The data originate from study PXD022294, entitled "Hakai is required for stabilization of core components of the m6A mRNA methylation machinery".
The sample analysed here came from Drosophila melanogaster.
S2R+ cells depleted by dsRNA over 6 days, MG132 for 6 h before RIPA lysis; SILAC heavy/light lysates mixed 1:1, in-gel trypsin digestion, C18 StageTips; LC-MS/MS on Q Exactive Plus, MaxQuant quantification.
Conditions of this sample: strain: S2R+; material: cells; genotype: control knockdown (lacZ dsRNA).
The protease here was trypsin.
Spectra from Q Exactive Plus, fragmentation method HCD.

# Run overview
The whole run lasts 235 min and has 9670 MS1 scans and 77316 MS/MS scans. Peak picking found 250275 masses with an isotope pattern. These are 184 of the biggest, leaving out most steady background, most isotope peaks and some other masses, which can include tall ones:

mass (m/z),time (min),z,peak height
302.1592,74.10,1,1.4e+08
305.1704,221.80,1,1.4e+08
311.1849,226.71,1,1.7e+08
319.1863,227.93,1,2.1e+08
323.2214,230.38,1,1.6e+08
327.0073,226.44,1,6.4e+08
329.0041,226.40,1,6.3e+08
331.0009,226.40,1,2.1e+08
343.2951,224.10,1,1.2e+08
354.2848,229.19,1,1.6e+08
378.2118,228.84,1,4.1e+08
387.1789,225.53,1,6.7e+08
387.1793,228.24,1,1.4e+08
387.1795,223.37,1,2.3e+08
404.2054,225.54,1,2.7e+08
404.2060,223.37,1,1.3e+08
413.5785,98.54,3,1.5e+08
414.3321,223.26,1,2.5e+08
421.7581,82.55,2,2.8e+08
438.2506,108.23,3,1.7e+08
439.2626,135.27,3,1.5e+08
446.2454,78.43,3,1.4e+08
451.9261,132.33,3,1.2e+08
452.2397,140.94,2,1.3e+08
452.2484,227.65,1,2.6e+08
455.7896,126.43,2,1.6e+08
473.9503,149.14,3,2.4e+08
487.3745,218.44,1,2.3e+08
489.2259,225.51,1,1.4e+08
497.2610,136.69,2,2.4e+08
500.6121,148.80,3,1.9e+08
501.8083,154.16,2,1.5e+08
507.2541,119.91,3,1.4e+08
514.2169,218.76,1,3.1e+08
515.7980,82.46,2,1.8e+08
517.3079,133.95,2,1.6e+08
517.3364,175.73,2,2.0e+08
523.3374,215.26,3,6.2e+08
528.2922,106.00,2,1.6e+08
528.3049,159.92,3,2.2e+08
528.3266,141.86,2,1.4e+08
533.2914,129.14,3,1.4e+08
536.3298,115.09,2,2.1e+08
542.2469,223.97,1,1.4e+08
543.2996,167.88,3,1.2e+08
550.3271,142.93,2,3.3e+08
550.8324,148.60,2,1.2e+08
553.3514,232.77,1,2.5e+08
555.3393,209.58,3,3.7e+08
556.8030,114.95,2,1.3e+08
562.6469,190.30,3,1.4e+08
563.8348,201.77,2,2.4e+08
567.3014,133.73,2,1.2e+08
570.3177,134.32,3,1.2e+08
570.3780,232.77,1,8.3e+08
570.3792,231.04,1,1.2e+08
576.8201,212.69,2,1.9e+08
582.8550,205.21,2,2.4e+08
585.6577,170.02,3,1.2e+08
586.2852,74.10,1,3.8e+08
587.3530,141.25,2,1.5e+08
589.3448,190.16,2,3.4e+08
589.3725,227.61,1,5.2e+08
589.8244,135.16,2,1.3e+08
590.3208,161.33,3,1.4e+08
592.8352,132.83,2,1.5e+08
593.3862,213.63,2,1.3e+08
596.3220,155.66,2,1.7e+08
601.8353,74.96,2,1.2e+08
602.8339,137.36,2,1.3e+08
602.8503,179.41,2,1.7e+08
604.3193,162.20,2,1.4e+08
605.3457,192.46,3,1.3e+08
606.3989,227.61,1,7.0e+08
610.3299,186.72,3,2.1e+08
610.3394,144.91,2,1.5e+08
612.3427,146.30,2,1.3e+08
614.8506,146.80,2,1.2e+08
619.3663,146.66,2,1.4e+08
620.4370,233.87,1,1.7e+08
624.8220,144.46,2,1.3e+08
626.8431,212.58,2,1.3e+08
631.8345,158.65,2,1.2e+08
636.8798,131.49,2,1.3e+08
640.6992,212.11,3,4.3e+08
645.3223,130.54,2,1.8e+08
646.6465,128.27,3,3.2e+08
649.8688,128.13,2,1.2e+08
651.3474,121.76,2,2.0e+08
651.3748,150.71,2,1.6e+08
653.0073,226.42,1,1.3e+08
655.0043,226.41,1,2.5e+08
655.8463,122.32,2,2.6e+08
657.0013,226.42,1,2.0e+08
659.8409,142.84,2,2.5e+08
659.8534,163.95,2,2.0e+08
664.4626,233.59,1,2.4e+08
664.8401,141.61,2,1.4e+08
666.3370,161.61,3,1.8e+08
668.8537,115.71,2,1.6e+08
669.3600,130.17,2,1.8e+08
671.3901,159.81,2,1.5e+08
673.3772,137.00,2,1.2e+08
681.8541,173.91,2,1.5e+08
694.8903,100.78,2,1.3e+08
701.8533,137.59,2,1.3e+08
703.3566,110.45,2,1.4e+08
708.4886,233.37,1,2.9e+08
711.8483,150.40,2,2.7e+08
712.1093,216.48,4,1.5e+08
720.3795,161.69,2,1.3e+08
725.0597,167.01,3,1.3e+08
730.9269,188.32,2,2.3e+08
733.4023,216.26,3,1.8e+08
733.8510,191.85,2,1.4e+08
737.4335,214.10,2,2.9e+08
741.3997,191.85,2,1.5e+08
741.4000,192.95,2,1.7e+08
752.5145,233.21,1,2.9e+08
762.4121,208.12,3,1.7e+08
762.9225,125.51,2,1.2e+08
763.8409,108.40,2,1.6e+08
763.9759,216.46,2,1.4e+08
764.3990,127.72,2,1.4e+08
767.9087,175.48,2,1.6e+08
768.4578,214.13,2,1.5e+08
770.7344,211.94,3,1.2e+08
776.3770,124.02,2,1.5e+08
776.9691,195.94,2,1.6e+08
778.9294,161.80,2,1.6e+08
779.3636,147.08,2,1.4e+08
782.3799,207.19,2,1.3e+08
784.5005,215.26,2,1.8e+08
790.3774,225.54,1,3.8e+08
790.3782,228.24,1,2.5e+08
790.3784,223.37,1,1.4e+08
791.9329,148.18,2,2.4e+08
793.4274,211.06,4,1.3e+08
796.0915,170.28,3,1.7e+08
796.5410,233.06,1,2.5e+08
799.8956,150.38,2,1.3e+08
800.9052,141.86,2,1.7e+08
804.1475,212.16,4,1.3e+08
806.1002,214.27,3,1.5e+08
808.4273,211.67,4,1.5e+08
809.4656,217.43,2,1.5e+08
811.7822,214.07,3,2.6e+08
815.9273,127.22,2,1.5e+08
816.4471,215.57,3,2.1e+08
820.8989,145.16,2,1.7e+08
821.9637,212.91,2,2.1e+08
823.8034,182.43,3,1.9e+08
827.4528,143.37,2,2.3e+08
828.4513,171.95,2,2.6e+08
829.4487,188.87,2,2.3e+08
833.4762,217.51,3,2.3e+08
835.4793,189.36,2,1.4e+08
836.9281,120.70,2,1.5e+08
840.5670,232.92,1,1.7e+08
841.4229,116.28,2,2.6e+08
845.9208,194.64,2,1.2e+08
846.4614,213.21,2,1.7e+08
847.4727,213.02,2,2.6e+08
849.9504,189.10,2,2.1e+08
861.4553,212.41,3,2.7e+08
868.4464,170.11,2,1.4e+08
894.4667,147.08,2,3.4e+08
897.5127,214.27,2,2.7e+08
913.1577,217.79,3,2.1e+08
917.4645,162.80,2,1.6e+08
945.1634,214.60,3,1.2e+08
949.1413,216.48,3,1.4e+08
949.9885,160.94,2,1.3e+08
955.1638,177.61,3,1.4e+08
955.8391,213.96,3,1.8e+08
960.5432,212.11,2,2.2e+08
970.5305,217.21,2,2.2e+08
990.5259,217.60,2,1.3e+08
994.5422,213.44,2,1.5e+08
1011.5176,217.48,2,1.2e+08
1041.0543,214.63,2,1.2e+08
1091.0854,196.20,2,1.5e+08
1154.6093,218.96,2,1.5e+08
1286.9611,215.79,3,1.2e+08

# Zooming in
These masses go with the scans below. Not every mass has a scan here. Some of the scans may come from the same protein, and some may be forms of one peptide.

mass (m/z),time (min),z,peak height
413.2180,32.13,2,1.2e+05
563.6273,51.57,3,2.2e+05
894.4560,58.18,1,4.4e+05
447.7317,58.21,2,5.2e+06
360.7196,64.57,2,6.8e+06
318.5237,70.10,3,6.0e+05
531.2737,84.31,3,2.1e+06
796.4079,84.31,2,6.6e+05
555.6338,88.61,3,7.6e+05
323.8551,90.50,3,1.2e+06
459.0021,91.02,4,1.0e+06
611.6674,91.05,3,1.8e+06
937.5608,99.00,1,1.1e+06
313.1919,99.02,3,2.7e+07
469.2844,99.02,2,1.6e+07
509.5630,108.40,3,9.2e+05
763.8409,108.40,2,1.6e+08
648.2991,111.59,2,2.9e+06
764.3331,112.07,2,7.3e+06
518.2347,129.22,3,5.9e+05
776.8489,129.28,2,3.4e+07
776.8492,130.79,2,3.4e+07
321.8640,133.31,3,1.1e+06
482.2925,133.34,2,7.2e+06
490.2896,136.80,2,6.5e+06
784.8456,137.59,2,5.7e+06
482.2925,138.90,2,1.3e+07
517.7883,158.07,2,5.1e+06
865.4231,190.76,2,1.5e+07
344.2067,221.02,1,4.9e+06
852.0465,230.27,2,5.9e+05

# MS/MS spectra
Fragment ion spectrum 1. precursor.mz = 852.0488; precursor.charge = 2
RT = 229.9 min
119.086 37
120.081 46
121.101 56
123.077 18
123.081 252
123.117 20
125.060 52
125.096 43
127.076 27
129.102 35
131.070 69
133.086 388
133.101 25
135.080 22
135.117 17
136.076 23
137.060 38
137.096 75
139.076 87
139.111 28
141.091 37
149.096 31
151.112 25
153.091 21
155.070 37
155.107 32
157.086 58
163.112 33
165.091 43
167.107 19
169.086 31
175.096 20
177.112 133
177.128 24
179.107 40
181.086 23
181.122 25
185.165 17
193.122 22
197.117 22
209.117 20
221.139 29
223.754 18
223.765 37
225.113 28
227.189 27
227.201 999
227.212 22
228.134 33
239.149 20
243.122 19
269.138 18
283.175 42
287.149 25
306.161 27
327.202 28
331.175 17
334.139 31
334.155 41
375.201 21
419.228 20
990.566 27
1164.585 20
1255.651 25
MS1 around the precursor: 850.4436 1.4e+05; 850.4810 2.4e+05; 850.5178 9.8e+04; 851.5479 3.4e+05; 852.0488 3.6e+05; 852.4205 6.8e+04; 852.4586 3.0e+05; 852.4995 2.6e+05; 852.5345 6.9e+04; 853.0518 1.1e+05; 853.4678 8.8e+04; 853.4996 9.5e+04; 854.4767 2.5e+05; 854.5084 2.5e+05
Match: unidentified

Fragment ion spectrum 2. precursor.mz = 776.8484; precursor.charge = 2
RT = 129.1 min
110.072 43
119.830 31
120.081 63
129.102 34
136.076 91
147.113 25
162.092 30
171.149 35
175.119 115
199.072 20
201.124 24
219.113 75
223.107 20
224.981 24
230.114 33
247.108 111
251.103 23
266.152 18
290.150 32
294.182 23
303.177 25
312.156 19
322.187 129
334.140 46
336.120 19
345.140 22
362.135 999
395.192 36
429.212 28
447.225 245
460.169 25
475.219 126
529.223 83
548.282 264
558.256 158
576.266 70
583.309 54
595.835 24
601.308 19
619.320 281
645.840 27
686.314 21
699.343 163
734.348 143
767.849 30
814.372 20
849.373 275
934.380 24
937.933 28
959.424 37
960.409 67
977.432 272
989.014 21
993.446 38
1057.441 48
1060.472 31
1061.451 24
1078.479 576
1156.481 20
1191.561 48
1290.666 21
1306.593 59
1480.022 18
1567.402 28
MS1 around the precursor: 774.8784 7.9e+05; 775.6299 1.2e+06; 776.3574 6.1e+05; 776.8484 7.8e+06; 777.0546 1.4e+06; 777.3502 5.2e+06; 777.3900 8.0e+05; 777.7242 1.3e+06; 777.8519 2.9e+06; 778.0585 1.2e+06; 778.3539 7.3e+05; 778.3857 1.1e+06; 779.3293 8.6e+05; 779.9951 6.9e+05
Match: [Delta:H(2)C(2)]-YGDITQDDAPEFR
Confidence: 90%
From: Staphylococcal nuclease domain-containing protein 1 (Tudor-SN, Q9W0S7)
Fragment matches: 175.119 = y1, 322.187 = y2, 548.282 = y4, 619.320 = y5, 734.348 = y6, 849.373 = y7, 977.432 = y8, 1078.479 = y9, 1191.561 = y10, 1306.593 = y11, 247.108 = b2, 362.135 = b3, 475.219 = b4, 576.266 = b5, 934.380 = b8, 601.308 = y5-18, 959.424 = y8-18, 960.409 = y8-17, 1060.472 = y9-18, 1061.451 = y9-17, 558.256 = b5-18, 686.314 = b6-18, 162.092 = a1, 219.113 = a2, 334.140 = a3, 447.225 = a4, 767.849 = precursor-18(2+), 230.114 = int TQ, 345.140 = int TQD, 460.169 = int TQDD, 120.081 = imm. F, 136.076 = imm. Y

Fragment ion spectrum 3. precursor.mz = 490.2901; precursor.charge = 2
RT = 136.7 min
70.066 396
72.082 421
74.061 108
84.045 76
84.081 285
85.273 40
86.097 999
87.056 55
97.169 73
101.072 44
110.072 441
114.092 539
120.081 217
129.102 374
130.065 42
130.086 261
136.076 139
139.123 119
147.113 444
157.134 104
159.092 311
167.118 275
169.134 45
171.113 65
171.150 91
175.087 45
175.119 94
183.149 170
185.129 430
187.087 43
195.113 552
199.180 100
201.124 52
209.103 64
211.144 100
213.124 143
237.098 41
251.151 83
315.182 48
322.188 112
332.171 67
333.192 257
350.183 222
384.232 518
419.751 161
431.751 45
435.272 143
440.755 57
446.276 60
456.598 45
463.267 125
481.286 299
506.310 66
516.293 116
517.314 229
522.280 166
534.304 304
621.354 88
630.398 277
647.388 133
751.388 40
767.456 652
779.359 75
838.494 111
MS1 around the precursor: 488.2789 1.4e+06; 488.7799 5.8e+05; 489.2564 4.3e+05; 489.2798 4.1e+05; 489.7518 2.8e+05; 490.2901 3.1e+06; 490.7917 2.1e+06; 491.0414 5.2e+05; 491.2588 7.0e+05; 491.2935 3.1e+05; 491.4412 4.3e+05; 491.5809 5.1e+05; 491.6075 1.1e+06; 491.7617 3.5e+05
Match: [Acetyl]-VAHLAIWK
Confidence: 80%
From: Staphylococcal nuclease domain-containing protein 1 (Tudor-SN, Q9W0S7), if the peptide is right
Fragment matches: 147.113 = y1, 333.192 = y2, 446.276 = y3, 517.314 = y4, 630.398 = y5, 767.456 = y6, 384.232 = y6(2+), 838.494 = y7, 419.751 = y7(2+), 213.124 = b2, 350.183 = b3, 463.267 = b4, 534.304 = b5, 647.388 = b6, 129.102 = y1-18, 130.086 = y1-17, 315.182 = y2-18, 195.113 = b2-18, 332.171 = b3-18, 516.293 = b5-18, 114.092 = a1, 185.129 = a2, 322.188 = a3, 435.272 = a4, 506.310 = a5, 481.286 = precursor-18(2+), 209.103 = int AH, 251.151 = int HL, 72.082 = imm. V, 84.081 = imm. K-17, 86.097 = imm. L/I, 110.072 = imm. H, 159.092 = imm. W

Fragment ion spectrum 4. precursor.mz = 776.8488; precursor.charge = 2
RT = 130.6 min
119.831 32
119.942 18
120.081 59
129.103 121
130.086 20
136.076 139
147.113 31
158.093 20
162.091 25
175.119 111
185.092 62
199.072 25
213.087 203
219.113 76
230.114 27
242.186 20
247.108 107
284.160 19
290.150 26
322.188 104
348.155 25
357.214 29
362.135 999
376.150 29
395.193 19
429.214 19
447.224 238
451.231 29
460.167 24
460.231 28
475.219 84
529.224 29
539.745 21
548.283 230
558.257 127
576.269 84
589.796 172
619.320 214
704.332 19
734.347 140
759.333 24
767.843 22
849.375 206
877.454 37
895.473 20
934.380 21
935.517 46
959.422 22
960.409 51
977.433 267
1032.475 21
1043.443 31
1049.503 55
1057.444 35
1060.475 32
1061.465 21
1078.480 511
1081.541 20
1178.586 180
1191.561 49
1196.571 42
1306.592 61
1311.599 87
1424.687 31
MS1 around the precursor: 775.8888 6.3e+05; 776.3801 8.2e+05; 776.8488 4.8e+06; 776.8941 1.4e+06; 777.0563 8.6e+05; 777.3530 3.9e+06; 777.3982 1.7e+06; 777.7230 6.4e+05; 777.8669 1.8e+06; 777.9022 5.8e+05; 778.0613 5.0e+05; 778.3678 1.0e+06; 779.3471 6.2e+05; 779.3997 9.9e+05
Same precursor as scan 2. The peaks in common include scan 2's y4, y5, y6, y7, y8, y9, y10 and y11.
Match: [Delta:H(2)C(2)]-YGDITQDDAPEFR
Confidence: 85%
From: Staphylococcal nuclease domain-containing protein 1 (Tudor-SN, Q9W0S7)
Fragment matches: 175.119 = y1, 322.188 = y2, 451.231 = y3, 548.283 = y4, 619.320 = y5, 734.347 = y6, 849.375 = y7, 977.433 = y8, 1078.480 = y9, 539.745 = y9(2+), 1191.561 = y10, 1306.592 = y11, 247.108 = b2, 362.135 = b3, 475.219 = b4, 576.269 = b5, 704.332 = b6, 934.380 = b8, 158.093 = y1-17, 959.422 = y8-18, 960.409 = y8-17, 1060.475 = y9-18, 558.257 = b5-18, 162.091 = a1, 219.113 = a2, 447.224 = a4, 767.843 = precursor-18(2+), 230.114 = int TQ, 460.167 = int TQDD, 120.081 = imm. F, 136.076 = imm. Y

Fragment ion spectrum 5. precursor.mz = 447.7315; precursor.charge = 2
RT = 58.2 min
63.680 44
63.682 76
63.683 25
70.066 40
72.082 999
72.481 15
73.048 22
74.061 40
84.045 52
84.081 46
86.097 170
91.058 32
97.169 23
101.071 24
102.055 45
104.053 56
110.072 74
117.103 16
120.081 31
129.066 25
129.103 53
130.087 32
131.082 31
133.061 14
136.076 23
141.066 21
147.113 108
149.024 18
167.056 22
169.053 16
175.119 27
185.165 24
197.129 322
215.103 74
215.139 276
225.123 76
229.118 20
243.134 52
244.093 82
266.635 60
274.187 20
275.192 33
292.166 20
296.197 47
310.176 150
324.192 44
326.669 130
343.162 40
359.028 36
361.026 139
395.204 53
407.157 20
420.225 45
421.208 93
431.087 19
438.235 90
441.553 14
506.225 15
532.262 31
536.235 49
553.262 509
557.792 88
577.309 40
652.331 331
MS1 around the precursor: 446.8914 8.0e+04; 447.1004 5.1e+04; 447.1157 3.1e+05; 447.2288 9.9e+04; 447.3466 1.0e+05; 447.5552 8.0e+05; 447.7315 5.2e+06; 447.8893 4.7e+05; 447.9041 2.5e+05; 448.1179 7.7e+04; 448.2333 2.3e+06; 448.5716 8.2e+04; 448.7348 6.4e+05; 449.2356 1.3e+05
Match: ELVDQYK
Confidence: 99%
From: Staphylococcal nuclease domain-containing protein 1 (Tudor-SN, Q9W0S7)
Fragment matches: 147.113 = y1, 310.176 = y2, 438.235 = y3, 553.262 = y4, 652.331 = y5, 326.669 = y5(2+), 243.134 = b2, 129.103 = y1-18, 130.087 = y1-17, 292.166 = y2-18, 420.225 = y3-18, 421.208 = y3-17, 536.235 = y4-17, 225.123 = b2-18, 324.192 = b3-18, 102.055 = a1, 215.139 = a2, 215.103 = int VD, 244.093 = int DQ, 343.162 = int VDQ, 407.157 = int DQY, 506.225 = int VDQY, 72.082 = imm. V, 84.045 = imm. E-18, 84.081 = imm. K-17, 86.097 = imm. L/I, 101.071 = imm. Q, 136.076 = imm. Y

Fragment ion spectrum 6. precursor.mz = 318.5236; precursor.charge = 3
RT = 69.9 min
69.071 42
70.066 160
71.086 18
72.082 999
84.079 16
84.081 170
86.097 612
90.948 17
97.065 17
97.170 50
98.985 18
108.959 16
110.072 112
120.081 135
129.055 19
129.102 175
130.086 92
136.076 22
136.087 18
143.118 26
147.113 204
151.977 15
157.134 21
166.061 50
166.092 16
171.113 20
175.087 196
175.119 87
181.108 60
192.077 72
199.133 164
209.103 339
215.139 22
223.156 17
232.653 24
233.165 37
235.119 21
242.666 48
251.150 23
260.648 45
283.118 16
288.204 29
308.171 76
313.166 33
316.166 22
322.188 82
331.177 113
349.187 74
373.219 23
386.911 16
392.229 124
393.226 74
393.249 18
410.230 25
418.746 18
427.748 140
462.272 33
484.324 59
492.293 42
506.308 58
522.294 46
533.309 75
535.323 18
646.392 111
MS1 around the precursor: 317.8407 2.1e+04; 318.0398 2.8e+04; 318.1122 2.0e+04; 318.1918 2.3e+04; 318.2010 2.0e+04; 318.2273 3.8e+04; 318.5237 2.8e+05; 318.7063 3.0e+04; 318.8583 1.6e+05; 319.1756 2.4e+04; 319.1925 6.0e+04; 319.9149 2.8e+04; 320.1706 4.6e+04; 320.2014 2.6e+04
Match: VAHLAIW[Oxidation]K
Confidence: 90%
From: Staphylococcal nuclease domain-containing protein 1 (Tudor-SN, Q9W0S7)
Fragment matches: 147.113 = y1, 349.187 = y2, 462.272 = y3, 533.309 = y4, 646.392 = y5, 392.229 = y6(2+), 427.748 = y7(2+), 171.113 = b2, 308.171 = b3, 492.293 = b5, 129.102 = y1-18, 130.086 = y1-17, 331.177 = y2-18, 143.118 = a2, 181.108 = int AH-28, 209.103 = int AH, 223.156 = int HL-28, 251.150 = int HL, 316.166 = int IW[Oxidation], 322.188 = int AHL, 393.226 = int AHLA, 72.082 = imm. V, 84.081 = imm. K-17, 86.097 = imm. L/I, 110.072 = imm. H

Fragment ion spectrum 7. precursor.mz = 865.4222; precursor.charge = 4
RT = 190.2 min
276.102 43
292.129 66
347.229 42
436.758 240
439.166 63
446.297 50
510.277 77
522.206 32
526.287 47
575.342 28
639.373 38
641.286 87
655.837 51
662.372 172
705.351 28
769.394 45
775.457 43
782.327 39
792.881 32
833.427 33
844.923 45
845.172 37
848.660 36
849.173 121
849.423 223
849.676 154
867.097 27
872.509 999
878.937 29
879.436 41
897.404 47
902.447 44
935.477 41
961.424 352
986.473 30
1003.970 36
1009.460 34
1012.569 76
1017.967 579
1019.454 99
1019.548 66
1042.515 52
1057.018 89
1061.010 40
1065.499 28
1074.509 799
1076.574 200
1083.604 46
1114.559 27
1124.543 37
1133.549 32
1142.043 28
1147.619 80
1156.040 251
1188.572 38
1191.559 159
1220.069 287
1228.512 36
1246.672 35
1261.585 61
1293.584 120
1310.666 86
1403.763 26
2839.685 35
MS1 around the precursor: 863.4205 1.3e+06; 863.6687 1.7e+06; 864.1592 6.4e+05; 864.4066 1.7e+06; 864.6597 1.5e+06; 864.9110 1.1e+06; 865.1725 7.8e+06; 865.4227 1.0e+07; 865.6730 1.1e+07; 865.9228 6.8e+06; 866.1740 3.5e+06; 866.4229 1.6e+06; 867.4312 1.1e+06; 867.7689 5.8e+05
Match: none found
Some peaks fit a peptide that may have been co-isolated: KPASFM[Oxidation]TSIC[Nethylmaleimide]DERGQELIYAGM[Oxidation]PISEVLSK (4+, m/z 865.17): 347.229 = y3, 446.297 = y4, 575.342 = y5, 662.372 = y6, 775.457 = y7, 872.509 = y8, 1019.548 = y9, 1310.666 = y12

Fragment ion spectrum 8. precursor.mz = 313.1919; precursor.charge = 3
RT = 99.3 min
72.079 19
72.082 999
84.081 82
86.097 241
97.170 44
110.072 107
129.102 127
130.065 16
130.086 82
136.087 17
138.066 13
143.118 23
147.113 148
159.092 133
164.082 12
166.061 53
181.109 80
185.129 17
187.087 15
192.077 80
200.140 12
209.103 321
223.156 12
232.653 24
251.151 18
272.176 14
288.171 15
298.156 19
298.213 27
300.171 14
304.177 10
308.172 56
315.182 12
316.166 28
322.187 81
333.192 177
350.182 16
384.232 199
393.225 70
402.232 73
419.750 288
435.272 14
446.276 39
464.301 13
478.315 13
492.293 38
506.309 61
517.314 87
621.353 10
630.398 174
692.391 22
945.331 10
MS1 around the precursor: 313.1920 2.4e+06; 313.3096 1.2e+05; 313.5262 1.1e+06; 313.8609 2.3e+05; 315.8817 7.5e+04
Against scan 6, this peptide measures about 16.00 Da lighter. Recurring here: that scan's b3, b5 and y1. Moved by the same mass, divided by the ion's charge: that scan's y2 to 333.192, y3 to 446.276, y4 to 517.314, y5 to 630.398, y6(2+) to 384.232.
Match: VAHLAIWK
Confidence: 99%
From: Staphylococcal nuclease domain-containing protein 1 (Tudor-SN, Q9W0S7)
Fragment matches: 147.113 = y1, 333.192 = y2, 446.276 = y3, 517.314 = y4, 630.398 = y5, 384.232 = y6(2+), 419.750 = y7(2+), 308.172 = b3, 492.293 = b5, 129.102 = y1-18, 130.086 = y1-17, 315.182 = y2-18, 316.166 = y2-17, 143.118 = a2, 464.301 = a5, 181.109 = int AH-28, 185.129 = int LA, 209.103 = int AH, 223.156 = int HL-28, 251.151 = int HL, 272.176 = int IW-28, 298.213 = int LAI, 300.171 = int IW, 322.187 = int AHL, 393.225 = int AHLA, 435.272 = int HLAI, 72.082 = imm. V, 84.081 = imm. K-17, 86.097 = imm. L/I, 110.072 = imm. H, 159.092 = imm. W

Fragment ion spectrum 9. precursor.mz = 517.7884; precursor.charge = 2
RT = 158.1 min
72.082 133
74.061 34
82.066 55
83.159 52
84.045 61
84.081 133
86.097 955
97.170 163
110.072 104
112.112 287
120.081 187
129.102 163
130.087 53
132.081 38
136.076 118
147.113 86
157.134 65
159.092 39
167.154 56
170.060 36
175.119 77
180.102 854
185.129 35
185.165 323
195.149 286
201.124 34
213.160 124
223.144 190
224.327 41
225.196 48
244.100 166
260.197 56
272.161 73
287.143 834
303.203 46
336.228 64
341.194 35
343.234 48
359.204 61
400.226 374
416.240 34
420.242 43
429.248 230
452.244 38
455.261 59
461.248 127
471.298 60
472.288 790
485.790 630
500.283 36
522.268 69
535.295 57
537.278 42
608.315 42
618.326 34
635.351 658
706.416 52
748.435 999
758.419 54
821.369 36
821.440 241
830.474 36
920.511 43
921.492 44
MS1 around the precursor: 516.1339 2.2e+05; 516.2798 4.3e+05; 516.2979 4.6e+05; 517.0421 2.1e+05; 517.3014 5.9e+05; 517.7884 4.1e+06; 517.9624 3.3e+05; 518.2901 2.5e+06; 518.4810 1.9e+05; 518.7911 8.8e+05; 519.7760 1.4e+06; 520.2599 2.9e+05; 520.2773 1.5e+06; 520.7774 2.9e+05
Match: unidentified

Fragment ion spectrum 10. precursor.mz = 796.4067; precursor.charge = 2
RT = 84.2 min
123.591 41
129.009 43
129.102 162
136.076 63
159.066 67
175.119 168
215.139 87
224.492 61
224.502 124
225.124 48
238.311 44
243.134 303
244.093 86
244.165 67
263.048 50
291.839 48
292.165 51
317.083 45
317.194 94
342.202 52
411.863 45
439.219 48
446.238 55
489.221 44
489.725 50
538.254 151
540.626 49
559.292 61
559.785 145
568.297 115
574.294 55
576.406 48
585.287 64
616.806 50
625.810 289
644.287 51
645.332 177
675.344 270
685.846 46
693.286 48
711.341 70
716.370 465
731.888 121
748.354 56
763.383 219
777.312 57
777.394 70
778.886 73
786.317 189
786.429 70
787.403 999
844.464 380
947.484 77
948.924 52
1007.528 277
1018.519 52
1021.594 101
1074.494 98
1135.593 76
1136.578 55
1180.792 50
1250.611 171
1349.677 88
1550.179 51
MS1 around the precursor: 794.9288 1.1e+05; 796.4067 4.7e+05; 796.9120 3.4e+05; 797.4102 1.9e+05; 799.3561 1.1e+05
Relative to scan 5, this peptide measures about 697.35 Da heavier. Recurring here: that scan's b2. Moved by the same mass: that scan's y1 to 844.464 (y8 here), y2 to 1007.528 (y9 here), y3 to 1135.593 (y10 here), y4 to 1250.611 (y11 here), y5 to 1349.677 (y12 here).
Match: ELVDQYKAAQEAAR
Confidence: 99%
From: Staphylococcal nuclease domain-containing protein 1 (Tudor-SN, Q9W0S7)
Fragment matches: 175.119 = y1, 317.194 = y3, 446.238 = y4, 574.294 = y5, 645.332 = y6, 716.370 = y7, 844.464 = y8, 1007.528 = y9, 1135.593 = y10, 568.297 = y10(2+), 1250.611 = y11, 625.810 = y11(2+), 1349.677 = y12, 675.344 = y12(2+), 731.888 = y13(2+), 243.134 = b2, 342.202 = b3, 585.287 = b5, 748.354 = b6, 947.484 = b8, 1018.519 = b9, 559.292 = y10-18(2+), 559.785 = y10-17(2+), 616.806 = y11-18(2+), 225.124 = b2-18, 439.219 = b4-18, 215.139 = a2, 787.403 = precursor-18(2+), 244.093 = int DQ, 292.165 = int YK, 136.076 = imm. Y

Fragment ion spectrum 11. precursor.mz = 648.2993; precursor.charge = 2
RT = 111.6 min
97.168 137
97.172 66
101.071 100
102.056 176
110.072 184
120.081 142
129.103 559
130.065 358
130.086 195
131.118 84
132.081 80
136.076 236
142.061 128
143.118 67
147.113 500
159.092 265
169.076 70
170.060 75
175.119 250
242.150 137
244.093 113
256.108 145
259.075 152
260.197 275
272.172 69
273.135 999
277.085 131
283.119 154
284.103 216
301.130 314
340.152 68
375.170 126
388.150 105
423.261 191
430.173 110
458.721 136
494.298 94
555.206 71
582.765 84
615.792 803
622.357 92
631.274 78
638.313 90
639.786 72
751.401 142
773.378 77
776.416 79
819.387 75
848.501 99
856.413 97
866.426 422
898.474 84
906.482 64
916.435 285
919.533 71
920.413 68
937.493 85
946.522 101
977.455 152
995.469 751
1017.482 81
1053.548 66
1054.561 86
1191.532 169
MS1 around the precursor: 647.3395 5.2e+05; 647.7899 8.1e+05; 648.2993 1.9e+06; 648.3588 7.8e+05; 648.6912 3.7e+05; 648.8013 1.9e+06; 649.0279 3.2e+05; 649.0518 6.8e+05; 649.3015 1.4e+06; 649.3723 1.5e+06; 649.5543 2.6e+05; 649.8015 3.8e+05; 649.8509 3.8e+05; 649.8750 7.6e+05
Match: NWEDEQAYLK
Confidence: 99%
From: Protein CASC3 (btz, A0A0B4KH64)
Fragment matches: 147.113 = y1, 260.197 = y2, 423.261 = y3, 494.298 = y4, 622.357 = y5, 751.401 = y6, 866.426 = y7, 995.469 = y8, 301.130 = b2, 430.173 = b3, 129.103 = y1-18, 130.086 = y1-17, 977.455 = y8-18, 582.765 = y9-17(2+), 283.119 = b2-18, 284.103 = b2-17, 273.135 = a2, 639.786 = precursor-17(2+), 101.071 = imm. Q, 102.056 = imm. E, 136.076 = imm. Y, 159.092 = imm. W

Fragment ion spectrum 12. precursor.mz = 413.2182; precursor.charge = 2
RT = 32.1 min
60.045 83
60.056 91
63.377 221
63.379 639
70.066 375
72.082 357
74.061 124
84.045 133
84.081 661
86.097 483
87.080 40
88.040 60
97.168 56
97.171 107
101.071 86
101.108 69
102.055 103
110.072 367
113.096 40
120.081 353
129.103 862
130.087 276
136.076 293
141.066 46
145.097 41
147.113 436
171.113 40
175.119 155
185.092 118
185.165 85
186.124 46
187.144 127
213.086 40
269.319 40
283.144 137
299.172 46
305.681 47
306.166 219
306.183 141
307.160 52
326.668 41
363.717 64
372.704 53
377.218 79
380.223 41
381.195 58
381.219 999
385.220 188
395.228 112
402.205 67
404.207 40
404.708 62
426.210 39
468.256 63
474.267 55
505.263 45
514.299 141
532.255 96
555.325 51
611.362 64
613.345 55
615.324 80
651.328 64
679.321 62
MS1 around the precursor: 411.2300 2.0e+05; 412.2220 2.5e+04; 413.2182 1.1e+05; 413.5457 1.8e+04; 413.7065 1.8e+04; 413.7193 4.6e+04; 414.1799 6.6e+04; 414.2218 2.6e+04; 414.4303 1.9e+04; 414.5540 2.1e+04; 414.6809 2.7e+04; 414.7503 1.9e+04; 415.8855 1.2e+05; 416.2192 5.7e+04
Match: no peptide assigned

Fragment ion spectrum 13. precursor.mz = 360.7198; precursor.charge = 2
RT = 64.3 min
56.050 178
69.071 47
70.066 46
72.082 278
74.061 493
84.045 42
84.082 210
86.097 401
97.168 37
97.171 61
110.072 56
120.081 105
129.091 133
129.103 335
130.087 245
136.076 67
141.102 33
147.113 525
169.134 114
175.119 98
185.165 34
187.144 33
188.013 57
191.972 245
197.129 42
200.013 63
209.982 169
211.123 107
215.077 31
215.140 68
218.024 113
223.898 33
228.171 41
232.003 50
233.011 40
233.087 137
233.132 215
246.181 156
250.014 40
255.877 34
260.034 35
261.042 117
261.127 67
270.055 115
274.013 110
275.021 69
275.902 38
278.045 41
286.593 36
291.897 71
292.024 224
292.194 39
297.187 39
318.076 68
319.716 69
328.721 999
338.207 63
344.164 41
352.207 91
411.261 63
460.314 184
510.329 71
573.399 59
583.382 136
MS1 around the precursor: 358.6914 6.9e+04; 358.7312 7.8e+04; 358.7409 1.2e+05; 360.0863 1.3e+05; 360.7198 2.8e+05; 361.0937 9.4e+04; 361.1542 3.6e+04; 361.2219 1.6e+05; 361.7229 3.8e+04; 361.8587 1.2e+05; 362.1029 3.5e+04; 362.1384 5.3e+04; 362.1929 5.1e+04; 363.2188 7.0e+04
Match: not identified

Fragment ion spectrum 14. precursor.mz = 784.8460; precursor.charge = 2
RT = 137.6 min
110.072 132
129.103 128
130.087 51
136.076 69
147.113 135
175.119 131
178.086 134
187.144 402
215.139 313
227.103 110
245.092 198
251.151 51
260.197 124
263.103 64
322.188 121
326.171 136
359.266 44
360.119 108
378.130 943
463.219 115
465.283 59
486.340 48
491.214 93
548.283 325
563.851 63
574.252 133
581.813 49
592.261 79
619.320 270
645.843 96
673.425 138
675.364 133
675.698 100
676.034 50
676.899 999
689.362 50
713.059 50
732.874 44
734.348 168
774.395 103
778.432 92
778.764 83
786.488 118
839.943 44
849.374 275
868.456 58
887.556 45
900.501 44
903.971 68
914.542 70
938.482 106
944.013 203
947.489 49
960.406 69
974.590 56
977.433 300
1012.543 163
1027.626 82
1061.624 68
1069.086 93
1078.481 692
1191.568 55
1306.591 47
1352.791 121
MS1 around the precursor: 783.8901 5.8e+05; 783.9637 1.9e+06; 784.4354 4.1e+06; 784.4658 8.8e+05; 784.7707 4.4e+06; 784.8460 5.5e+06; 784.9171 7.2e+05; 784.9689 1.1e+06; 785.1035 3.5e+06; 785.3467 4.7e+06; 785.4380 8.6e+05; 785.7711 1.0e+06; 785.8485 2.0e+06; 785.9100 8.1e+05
Compared with scan 4, the neutral mass is about 15.99 Da heavier. Recurring here: that scan's y4, y5, y6, y7, y8, y9, y10 and y11. Shifted by that mass: scan 4's b2 to 263.103, b3 to 378.130, b4 to 491.214, b5 to 592.261.
Match: [Acetyl]-YGDITQDDAPEFR
Confidence: 80%
From: Staphylococcal nuclease domain-containing protein 1 (Tudor-SN, Q9W0S7), if the peptide is right
Fragment matches: 175.119 = y1, 322.188 = y2, 548.283 = y4, 619.320 = y5, 734.348 = y6, 849.374 = y7, 977.433 = y8, 1078.481 = y9, 1191.568 = y10, 1306.591 = y11, 263.103 = b2, 378.130 = b3, 491.214 = b4, 592.261 = b5, 960.406 = y8-17, 245.092 = b2-18, 360.119 = b3-18, 574.252 = b5-18, 178.086 = a1, 463.219 = a4, 187.144 = int IT-28, 215.139 = int IT, 227.103 = int PE, 136.076 = imm. Y

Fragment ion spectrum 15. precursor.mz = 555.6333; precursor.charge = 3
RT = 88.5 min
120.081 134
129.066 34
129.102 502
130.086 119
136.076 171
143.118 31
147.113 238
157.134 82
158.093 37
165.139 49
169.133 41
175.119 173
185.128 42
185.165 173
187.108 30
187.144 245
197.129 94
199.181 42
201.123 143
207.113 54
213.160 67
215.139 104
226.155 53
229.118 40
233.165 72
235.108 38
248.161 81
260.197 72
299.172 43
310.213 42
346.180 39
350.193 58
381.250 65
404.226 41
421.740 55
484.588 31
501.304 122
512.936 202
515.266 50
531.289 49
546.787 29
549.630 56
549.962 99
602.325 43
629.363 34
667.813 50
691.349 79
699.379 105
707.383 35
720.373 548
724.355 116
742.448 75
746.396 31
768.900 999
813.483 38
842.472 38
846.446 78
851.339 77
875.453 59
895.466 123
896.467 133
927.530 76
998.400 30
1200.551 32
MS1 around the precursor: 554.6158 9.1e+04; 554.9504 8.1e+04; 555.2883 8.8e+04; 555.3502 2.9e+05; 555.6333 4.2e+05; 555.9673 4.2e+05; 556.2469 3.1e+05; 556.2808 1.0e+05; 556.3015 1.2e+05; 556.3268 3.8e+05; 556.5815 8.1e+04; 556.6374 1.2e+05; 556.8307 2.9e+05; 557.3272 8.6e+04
Match: KPPRPQDFPALNER
Confidence: 99%
From: Protein CASC3 (btz, A0A0B4KH64)
Fragment matches: 175.119 = y1, 531.289 = y4, 602.325 = y5, 699.379 = y6, 350.193 = y6(2+), 846.446 = y7, 720.373 = y12(2+), 768.900 = y13(2+), 512.936 = y13(3+), 226.155 = b2, 158.093 = y1-17, 549.630 = precursor-18(3+), 549.962 = precursor-17(3+), 691.349 = int PPRPQD, 120.081 = imm. F
Probably mixed in: LANALQPGSIK (2+, m/z 556.33): 147.113 = y1, 185.128 = b2, 260.197 = y2, 299.172 = b3, 501.304 = y5, 629.363 = y6, 742.448 = y7, 813.483 = y8, 927.530 = y9

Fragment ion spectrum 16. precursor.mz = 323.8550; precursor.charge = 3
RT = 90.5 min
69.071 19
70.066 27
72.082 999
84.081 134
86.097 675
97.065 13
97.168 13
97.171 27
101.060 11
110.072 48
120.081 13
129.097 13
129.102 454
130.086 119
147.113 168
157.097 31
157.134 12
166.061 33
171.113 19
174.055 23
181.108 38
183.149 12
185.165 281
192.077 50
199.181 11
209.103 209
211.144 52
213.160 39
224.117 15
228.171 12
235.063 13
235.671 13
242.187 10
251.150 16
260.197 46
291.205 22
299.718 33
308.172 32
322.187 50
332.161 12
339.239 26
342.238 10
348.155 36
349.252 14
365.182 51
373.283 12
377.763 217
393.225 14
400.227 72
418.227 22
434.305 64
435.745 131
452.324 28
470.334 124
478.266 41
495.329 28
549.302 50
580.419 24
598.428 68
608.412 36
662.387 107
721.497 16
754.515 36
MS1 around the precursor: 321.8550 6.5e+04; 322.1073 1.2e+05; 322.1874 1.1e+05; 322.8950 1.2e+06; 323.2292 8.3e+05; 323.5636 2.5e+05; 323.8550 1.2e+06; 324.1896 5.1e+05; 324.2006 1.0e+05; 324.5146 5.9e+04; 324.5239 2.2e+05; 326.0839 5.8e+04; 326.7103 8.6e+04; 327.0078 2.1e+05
Against scan 8, this peptide measures about 31.99 Da heavier. Shared peaks include that scan's b3 and y1. Shifted by that mass, divided by the ion's charge: that scan's y2 to 365.182, y3 to 478.266, y4 to 549.302, y5 to 662.387, y6(2+) to 400.227.
Match: VAHLAIW[Dioxidation]K
Confidence: 90%
From: Staphylococcal nuclease domain-containing protein 1 (Tudor-SN, Q9W0S7)
Fragment matches: 147.113 = y1, 365.182 = y2, 478.266 = y3, 549.302 = y4, 662.387 = y5, 400.227 = y6(2+), 435.745 = y7(2+), 171.113 = b2, 308.172 = b3, 129.102 = y1-18, 130.086 = y1-17, 348.155 = y2-17, 181.108 = int AH-28, 209.103 = int AH, 251.150 = int HL, 322.187 = int AHL, 332.161 = int IW[Dioxidation], 393.225 = int AHLA, 72.082 = imm. V, 84.081 = imm. K-17, 86.097 = imm. L/I, 110.072 = imm. H

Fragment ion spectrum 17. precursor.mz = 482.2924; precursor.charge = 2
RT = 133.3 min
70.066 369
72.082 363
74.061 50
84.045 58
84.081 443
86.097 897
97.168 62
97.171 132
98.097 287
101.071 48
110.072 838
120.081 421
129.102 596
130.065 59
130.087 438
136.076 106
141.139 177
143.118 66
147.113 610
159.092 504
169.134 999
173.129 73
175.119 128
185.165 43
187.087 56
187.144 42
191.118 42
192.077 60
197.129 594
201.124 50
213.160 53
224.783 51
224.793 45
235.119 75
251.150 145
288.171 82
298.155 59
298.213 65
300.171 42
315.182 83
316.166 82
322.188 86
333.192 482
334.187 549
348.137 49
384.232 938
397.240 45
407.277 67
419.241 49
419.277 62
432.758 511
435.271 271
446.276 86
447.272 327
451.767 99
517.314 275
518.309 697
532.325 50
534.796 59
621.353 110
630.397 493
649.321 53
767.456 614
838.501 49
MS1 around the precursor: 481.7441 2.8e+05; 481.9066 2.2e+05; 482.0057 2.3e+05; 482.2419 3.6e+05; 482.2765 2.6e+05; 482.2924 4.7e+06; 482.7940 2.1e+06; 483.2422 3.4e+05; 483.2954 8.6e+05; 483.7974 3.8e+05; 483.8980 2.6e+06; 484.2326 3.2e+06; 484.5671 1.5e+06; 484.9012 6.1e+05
Against scan 8, the neutral mass is about 26.02 Da heavier. The peaks in common include scan 8's y1, y2, y3, y4, y5 and y6(2+). Moved by the same mass: scan 8's b3 to 334.187, b5 to 518.309.
Match: [Delta:H(2)C(2)]-VAHLAIWK
Confidence: 85%
From: Staphylococcal nuclease domain-containing protein 1 (Tudor-SN, Q9W0S7)
Fragment matches: 147.113 = y1, 333.192 = y2, 446.276 = y3, 517.314 = y4, 630.397 = y5, 767.456 = y6, 384.232 = y6(2+), 838.501 = y7, 197.129 = b2, 334.187 = b3, 447.272 = b4, 518.309 = b5, 129.102 = y1-18, 130.087 = y1-17, 315.182 = y2-18, 316.166 = y2-17, 98.097 = a1, 169.134 = a2, 419.277 = a4, 251.150 = int HL, 298.213 = int LAI, 300.171 = int IW, 322.188 = int AHL, 435.271 = int HLAI, 72.082 = imm. V, 84.081 = imm. K-17, 86.097 = imm. L/I, 110.072 = imm. H, 159.092 = imm. W

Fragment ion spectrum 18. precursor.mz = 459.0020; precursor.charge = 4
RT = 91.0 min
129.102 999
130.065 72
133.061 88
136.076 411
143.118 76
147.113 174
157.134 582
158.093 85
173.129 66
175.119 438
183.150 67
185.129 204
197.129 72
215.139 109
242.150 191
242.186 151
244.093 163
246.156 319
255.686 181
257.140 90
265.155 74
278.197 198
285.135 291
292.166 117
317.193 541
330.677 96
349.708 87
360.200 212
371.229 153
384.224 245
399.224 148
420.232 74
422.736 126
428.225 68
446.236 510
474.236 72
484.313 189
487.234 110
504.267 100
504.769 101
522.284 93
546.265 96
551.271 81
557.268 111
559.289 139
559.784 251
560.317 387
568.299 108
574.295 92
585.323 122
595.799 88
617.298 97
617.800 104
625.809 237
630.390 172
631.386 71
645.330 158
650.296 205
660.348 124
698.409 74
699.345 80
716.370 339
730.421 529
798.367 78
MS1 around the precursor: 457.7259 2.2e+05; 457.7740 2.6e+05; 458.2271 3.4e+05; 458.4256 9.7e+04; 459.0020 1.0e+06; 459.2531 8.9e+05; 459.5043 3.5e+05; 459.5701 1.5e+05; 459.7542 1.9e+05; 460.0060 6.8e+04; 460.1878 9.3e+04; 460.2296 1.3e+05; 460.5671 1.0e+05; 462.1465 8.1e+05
Relative to scan 10, the neutral mass is about 241.18 Da heavier. Recurring here: that scan's y1, y3, y4, y5, y6, y7, y10(2+) and y11(2+). Shifted by that mass: that scan's b2 to 484.313 (b4 here).
Match: LKELVDQYKAAQEAAR
Confidence: 99%
From: Staphylococcal nuclease domain-containing protein 1 (Tudor-SN, Q9W0S7)
Fragment matches: 175.119 = y1, 246.156 = y2, 317.193 = y3, 446.236 = y4, 574.295 = y5, 645.330 = y6, 716.370 = y7, 422.736 = y8(2+), 504.267 = y9(2+), 568.299 = y10(2+), 625.809 = y11(2+), 242.186 = b2, 371.229 = b3, 484.313 = b4, 698.409 = b6, 349.708 = b6(2+), 158.093 = y1-17, 428.225 = y4-18, 557.268 = y5-17, 699.345 = y7-17, 559.289 = y10-18(2+), 559.784 = y10-17(2+), 617.298 = y11-17(2+), 244.093 = int DQ, 292.166 = int YK, 136.076 = imm. Y, 504.769 = y9(2+) isotope, 617.800 = y11-17(2+) isotope
Probably mixed in: ALGLTVGAGR (2+, m/z 457.77): 185.129 = b2, 242.150 = b3, 360.200 = y4, 560.317 = y6, 730.421 = y8

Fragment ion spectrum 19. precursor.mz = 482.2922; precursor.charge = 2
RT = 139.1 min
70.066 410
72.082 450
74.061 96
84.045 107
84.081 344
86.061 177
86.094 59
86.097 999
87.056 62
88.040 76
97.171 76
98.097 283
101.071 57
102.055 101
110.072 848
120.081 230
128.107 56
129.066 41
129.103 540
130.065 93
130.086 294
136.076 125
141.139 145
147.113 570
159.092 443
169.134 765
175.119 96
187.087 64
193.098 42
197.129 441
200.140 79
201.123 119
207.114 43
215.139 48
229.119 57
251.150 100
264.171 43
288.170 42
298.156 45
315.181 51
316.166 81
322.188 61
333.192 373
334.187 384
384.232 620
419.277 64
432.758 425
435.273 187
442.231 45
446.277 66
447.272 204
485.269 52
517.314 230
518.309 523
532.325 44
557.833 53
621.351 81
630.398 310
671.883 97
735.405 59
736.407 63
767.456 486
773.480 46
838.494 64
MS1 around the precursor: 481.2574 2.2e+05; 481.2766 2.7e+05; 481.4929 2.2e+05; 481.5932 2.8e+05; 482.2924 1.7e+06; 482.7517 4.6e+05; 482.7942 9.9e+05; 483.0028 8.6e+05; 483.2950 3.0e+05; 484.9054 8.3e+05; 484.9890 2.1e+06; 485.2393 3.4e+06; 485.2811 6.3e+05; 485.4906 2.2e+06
Same precursor as scan 17, but 6 min later. Recurring here: scan 17's y1, y2, y3, y4, y5, y6, y6(2+) and y7.
Match: [Delta:H(2)C(2)]-VAHLAIWK
Confidence: 85%
From: Staphylococcal nuclease domain-containing protein 1 (Tudor-SN, Q9W0S7)
Fragment matches: 147.113 = y1, 333.192 = y2, 446.277 = y3, 517.314 = y4, 630.398 = y5, 767.456 = y6, 384.232 = y6(2+), 838.494 = y7, 197.129 = b2, 334.187 = b3, 447.272 = b4, 518.309 = b5, 129.103 = y1-18, 130.086 = y1-17, 315.181 = y2-18, 316.166 = y2-17, 98.097 = a1, 169.134 = a2, 419.277 = a4, 251.150 = int HL, 322.188 = int AHL, 435.273 = int HLAI, 72.082 = imm. V, 84.081 = imm. K-17, 86.097 = imm. L/I, 110.072 = imm. H, 159.092 = imm. W

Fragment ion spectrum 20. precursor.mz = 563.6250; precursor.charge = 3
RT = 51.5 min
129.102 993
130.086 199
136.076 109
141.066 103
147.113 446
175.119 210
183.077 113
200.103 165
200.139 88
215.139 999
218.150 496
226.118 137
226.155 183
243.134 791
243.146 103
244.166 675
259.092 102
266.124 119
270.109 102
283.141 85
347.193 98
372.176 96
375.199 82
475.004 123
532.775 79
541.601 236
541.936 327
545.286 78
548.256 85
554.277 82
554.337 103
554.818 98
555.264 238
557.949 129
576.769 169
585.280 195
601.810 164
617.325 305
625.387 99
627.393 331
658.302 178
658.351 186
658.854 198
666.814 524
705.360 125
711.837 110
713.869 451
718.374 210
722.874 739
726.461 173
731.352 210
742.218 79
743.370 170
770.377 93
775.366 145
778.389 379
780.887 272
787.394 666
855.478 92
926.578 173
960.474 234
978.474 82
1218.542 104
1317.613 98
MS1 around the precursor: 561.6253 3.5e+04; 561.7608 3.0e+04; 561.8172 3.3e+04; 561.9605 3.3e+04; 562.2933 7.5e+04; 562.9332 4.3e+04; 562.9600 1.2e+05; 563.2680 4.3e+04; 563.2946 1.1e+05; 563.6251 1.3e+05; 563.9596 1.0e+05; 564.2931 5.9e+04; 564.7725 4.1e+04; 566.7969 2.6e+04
Match: KVDEDRSNPQYIPK
Confidence: 95%
From: Protein CASC3 (btz, A0A0B4KH64)
Fragment matches: 147.113 = y1, 244.166 = y2, 731.352 = y12(2+), 780.887 = y13(2+), 743.370 = b6, 585.280 = b10(2+), 666.814 = b11(2+), 129.102 = y1-18, 130.086 = y1-17, 226.155 = y2-18, 576.769 = b10-17(2+), 658.302 = b11-17(2+), 557.949 = precursor-17(3+), 136.076 = imm. Y

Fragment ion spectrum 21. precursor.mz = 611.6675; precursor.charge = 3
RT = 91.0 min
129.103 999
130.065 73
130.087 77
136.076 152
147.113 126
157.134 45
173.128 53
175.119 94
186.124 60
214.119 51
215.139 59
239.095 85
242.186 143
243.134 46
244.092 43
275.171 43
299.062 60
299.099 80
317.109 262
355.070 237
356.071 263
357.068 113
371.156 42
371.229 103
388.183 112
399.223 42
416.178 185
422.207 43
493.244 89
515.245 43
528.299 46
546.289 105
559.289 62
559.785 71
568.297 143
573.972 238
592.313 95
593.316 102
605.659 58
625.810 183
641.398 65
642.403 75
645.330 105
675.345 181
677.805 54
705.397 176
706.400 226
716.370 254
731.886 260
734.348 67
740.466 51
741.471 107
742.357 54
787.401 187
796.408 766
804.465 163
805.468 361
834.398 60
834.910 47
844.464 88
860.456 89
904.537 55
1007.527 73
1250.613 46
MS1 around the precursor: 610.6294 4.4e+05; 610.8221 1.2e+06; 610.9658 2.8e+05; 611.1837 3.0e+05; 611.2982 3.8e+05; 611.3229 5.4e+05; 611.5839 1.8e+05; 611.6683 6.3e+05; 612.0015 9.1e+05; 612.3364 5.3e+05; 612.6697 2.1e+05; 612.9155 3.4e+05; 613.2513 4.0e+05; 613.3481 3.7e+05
Same neutral mass as scan 18, at another charge and at about the same time. The peaks in common include scan 18's b2, b3, y1, y6, y7, y10(2+) and y11(2+).
Match: LKELVDQYKAAQEAAR
Confidence: 99%
From: Staphylococcal nuclease domain-containing protein 1 (Tudor-SN, Q9W0S7)
Fragment matches: 175.119 = y1, 645.330 = y6, 716.370 = y7, 844.464 = y8, 1007.527 = y9, 568.297 = y10(2+), 1250.613 = y11, 625.810 = y11(2+), 675.345 = y12(2+), 731.886 = y13(2+), 796.408 = y14(2+), 860.456 = y15(2+), 573.972 = y15(3+), 242.186 = b2, 371.229 = b3, 559.289 = y10-18(2+), 559.785 = y10-17(2+), 787.401 = y14-18(2+), 605.659 = precursor-18(3+), 136.076 = imm. Y
Probably mixed in: DSNVVLVAM[Oxidation]AGK (2+, m/z 610.32): 147.113 = y1, 275.171 = y3, 317.109 = b3, 416.178 = b4, 422.207 = y4, 493.244 = y5, 515.245 = b5, 592.313 = y6, 705.397 = y7, 804.465 = y8

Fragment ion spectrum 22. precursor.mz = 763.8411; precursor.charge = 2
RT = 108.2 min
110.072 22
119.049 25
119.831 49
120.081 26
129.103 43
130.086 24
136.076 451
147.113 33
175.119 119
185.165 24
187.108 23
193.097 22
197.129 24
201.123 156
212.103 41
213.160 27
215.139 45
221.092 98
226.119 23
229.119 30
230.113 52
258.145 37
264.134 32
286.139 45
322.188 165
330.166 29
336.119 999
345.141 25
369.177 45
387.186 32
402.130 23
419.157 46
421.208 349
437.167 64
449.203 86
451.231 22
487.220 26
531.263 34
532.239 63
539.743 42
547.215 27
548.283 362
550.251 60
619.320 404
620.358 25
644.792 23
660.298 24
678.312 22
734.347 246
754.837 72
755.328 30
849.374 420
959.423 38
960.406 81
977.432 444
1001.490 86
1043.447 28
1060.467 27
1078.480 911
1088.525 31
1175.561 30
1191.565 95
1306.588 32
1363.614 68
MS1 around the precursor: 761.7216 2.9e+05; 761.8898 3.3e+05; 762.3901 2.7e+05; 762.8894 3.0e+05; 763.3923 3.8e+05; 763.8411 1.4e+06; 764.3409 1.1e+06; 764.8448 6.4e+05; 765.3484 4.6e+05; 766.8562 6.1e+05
Against scan 2, this peptide measures about 26.01 Da lighter. The peaks in common include scan 2's y4, y5, y6, y7, y8, y9, y10 and y11. Moved by the same mass: scan 2's b2 to 221.092, b3 to 336.119, b4 to 449.203, b5 to 550.251.
Match: YGDITQDDAPEFR
Confidence: 99%
From: Staphylococcal nuclease domain-containing protein 1 (Tudor-SN, Q9W0S7)
Fragment matches: 175.119 = y1, 322.188 = y2, 451.231 = y3, 548.283 = y4, 619.320 = y5, 734.347 = y6, 849.374 = y7, 977.432 = y8, 1078.480 = y9, 539.743 = y9(2+), 1191.565 = y10, 1306.588 = y11, 1363.614 = y12, 221.092 = b2, 336.119 = b3, 449.203 = b4, 550.251 = b5, 678.312 = b6, 959.423 = y8-18, 960.406 = y8-17, 1060.467 = y9-18, 644.792 = y11-18(2+), 532.239 = b5-18, 660.298 = b6-18, 193.097 = a2, 421.208 = a4, 754.837 = precursor-18(2+), 755.328 = precursor-17(2+), 197.129 = int IT-18, 201.123 = int DI-28, 212.103 = int TQ-18, 215.139 = int IT, 229.119 = int DI, 230.113 = int TQ, 286.139 = int GDI, 330.166 = int DIT, 345.141 = int TQD, 387.186 = int GDIT, 120.081 = imm. F, 136.076 = imm. Y

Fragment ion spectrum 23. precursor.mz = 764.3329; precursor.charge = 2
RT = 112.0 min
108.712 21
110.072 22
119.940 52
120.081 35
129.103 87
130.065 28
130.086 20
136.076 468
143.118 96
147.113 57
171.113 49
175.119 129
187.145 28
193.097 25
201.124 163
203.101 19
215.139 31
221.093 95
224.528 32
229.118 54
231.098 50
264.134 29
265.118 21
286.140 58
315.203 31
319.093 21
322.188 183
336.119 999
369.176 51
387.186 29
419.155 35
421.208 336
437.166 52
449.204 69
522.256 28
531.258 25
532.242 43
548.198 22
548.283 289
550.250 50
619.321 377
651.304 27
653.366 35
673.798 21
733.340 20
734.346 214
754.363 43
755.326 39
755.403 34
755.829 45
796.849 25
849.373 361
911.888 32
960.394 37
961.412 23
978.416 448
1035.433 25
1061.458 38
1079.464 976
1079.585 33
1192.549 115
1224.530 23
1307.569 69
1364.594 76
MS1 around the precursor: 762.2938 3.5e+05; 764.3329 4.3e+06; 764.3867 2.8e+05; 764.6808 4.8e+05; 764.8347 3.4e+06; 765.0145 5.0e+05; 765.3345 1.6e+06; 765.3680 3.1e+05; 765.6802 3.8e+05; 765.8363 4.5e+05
Relative to scan 22, the neutral mass is about 0.98 Da heavier. Recurring here: scan 22's b4, b5, y1, y2, y4, y5, y6 and y7. Moved by the same mass: that scan's y8 to 978.416, y9 to 1079.464, y10 to 1192.549, y11 to 1307.569, y12 to 1364.594.
Match: YGDITQ[Deamidated]DDAPEFR
Confidence: 99%
From: Staphylococcal nuclease domain-containing protein 1 (Tudor-SN, Q9W0S7)
Fragment matches: 175.119 = y1, 322.188 = y2, 548.283 = y4, 619.321 = y5, 734.346 = y6, 849.373 = y7, 978.416 = y8, 1079.464 = y9, 1192.549 = y10, 1307.569 = y11, 1364.594 = y12, 221.093 = b2, 336.119 = b3, 449.204 = b4, 550.250 = b5, 531.258 = y4-17, 1061.458 = y9-18, 673.798 = y12-18(2+), 532.242 = b5-18, 193.097 = a2, 421.208 = a4, 522.256 = a5, 755.326 = precursor-18(2+), 187.145 = int IT-28, 201.124 = int DI-28, 203.101 = int TQ[Deamidated]-28, 215.139 = int IT, 229.118 = int DI, 231.098 = int TQ[Deamidated], 286.140 = int GDI, 387.186 = int GDIT, 120.081 = imm. F, 136.076 = imm. Y, 755.829 = precursor-18(2+) isotope

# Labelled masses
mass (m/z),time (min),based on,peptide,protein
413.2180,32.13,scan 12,unknown,-
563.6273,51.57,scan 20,KVDEDRSNPQYIPK,btz
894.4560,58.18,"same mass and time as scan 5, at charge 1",ELVDQYK,Tudor-SN
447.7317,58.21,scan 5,ELVDQYK,Tudor-SN
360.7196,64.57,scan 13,unknown,-
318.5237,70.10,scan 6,VAHLAIW[Oxidation]K,Tudor-SN
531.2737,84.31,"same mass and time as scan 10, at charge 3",ELVDQYKAAQEAAR,Tudor-SN
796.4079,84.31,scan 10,ELVDQYKAAQEAAR,Tudor-SN
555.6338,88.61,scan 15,KPPRPQDFPALNER,btz
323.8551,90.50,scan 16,VAHLAIW[Dioxidation]K,Tudor-SN
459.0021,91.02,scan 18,LKELVDQYKAAQEAAR,Tudor-SN
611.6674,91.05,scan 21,LKELVDQYKAAQEAAR,Tudor-SN
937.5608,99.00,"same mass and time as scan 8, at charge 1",VAHLAIWK,Tudor-SN
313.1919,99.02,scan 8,VAHLAIWK,Tudor-SN
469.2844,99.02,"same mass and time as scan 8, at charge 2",VAHLAIWK,Tudor-SN
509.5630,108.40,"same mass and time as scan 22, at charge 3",YGDITQDDAPEFR,Tudor-SN
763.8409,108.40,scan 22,YGDITQDDAPEFR,Tudor-SN
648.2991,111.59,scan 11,NWEDEQAYLK,btz
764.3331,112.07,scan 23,YGDITQ[Deamidated]DDAPEFR,Tudor-SN
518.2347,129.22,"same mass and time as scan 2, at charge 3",[Delta:H(2)C(2)]-YGDITQDDAPEFR,Tudor-SN
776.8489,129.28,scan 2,[Delta:H(2)C(2)]-YGDITQDDAPEFR,Tudor-SN
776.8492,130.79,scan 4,[Delta:H(2)C(2)]-YGDITQDDAPEFR,Tudor-SN
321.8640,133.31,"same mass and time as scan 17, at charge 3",[Delta:H(2)C(2)]-VAHLAIWK,Tudor-SN
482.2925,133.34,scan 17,[Delta:H(2)C(2)]-VAHLAIWK,Tudor-SN
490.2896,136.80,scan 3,[Acetyl]-VAHLAIWK (uncertain),"Tudor-SN, if the peptide is right"
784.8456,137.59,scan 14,[Acetyl]-YGDITQDDAPEFR (uncertain),"Tudor-SN, if the peptide is right"
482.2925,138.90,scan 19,[Delta:H(2)C(2)]-VAHLAIWK,Tudor-SN
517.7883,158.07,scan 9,unknown,-
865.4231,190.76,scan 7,unknown,-
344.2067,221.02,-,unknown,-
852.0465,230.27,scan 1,unknown,-

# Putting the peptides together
- Scans 2, 4, 5, 6, 8, 10, 16, 17, 18, 19, 21, 22 and 23: 5 peptides of Staphylococcal nuclease domain-containing protein 1 (Tudor-SN, Q9W0S7). These scans cover residues 890-926 of its 926 residues. Scans 3 and 14 may belong here too.
- Scans 11, 15 and 20: 3 peptides of Protein CASC3 (btz, A0A0B4KH64). These scans cover residues 127-140, 264-273 and 280-293 of its 806 residues.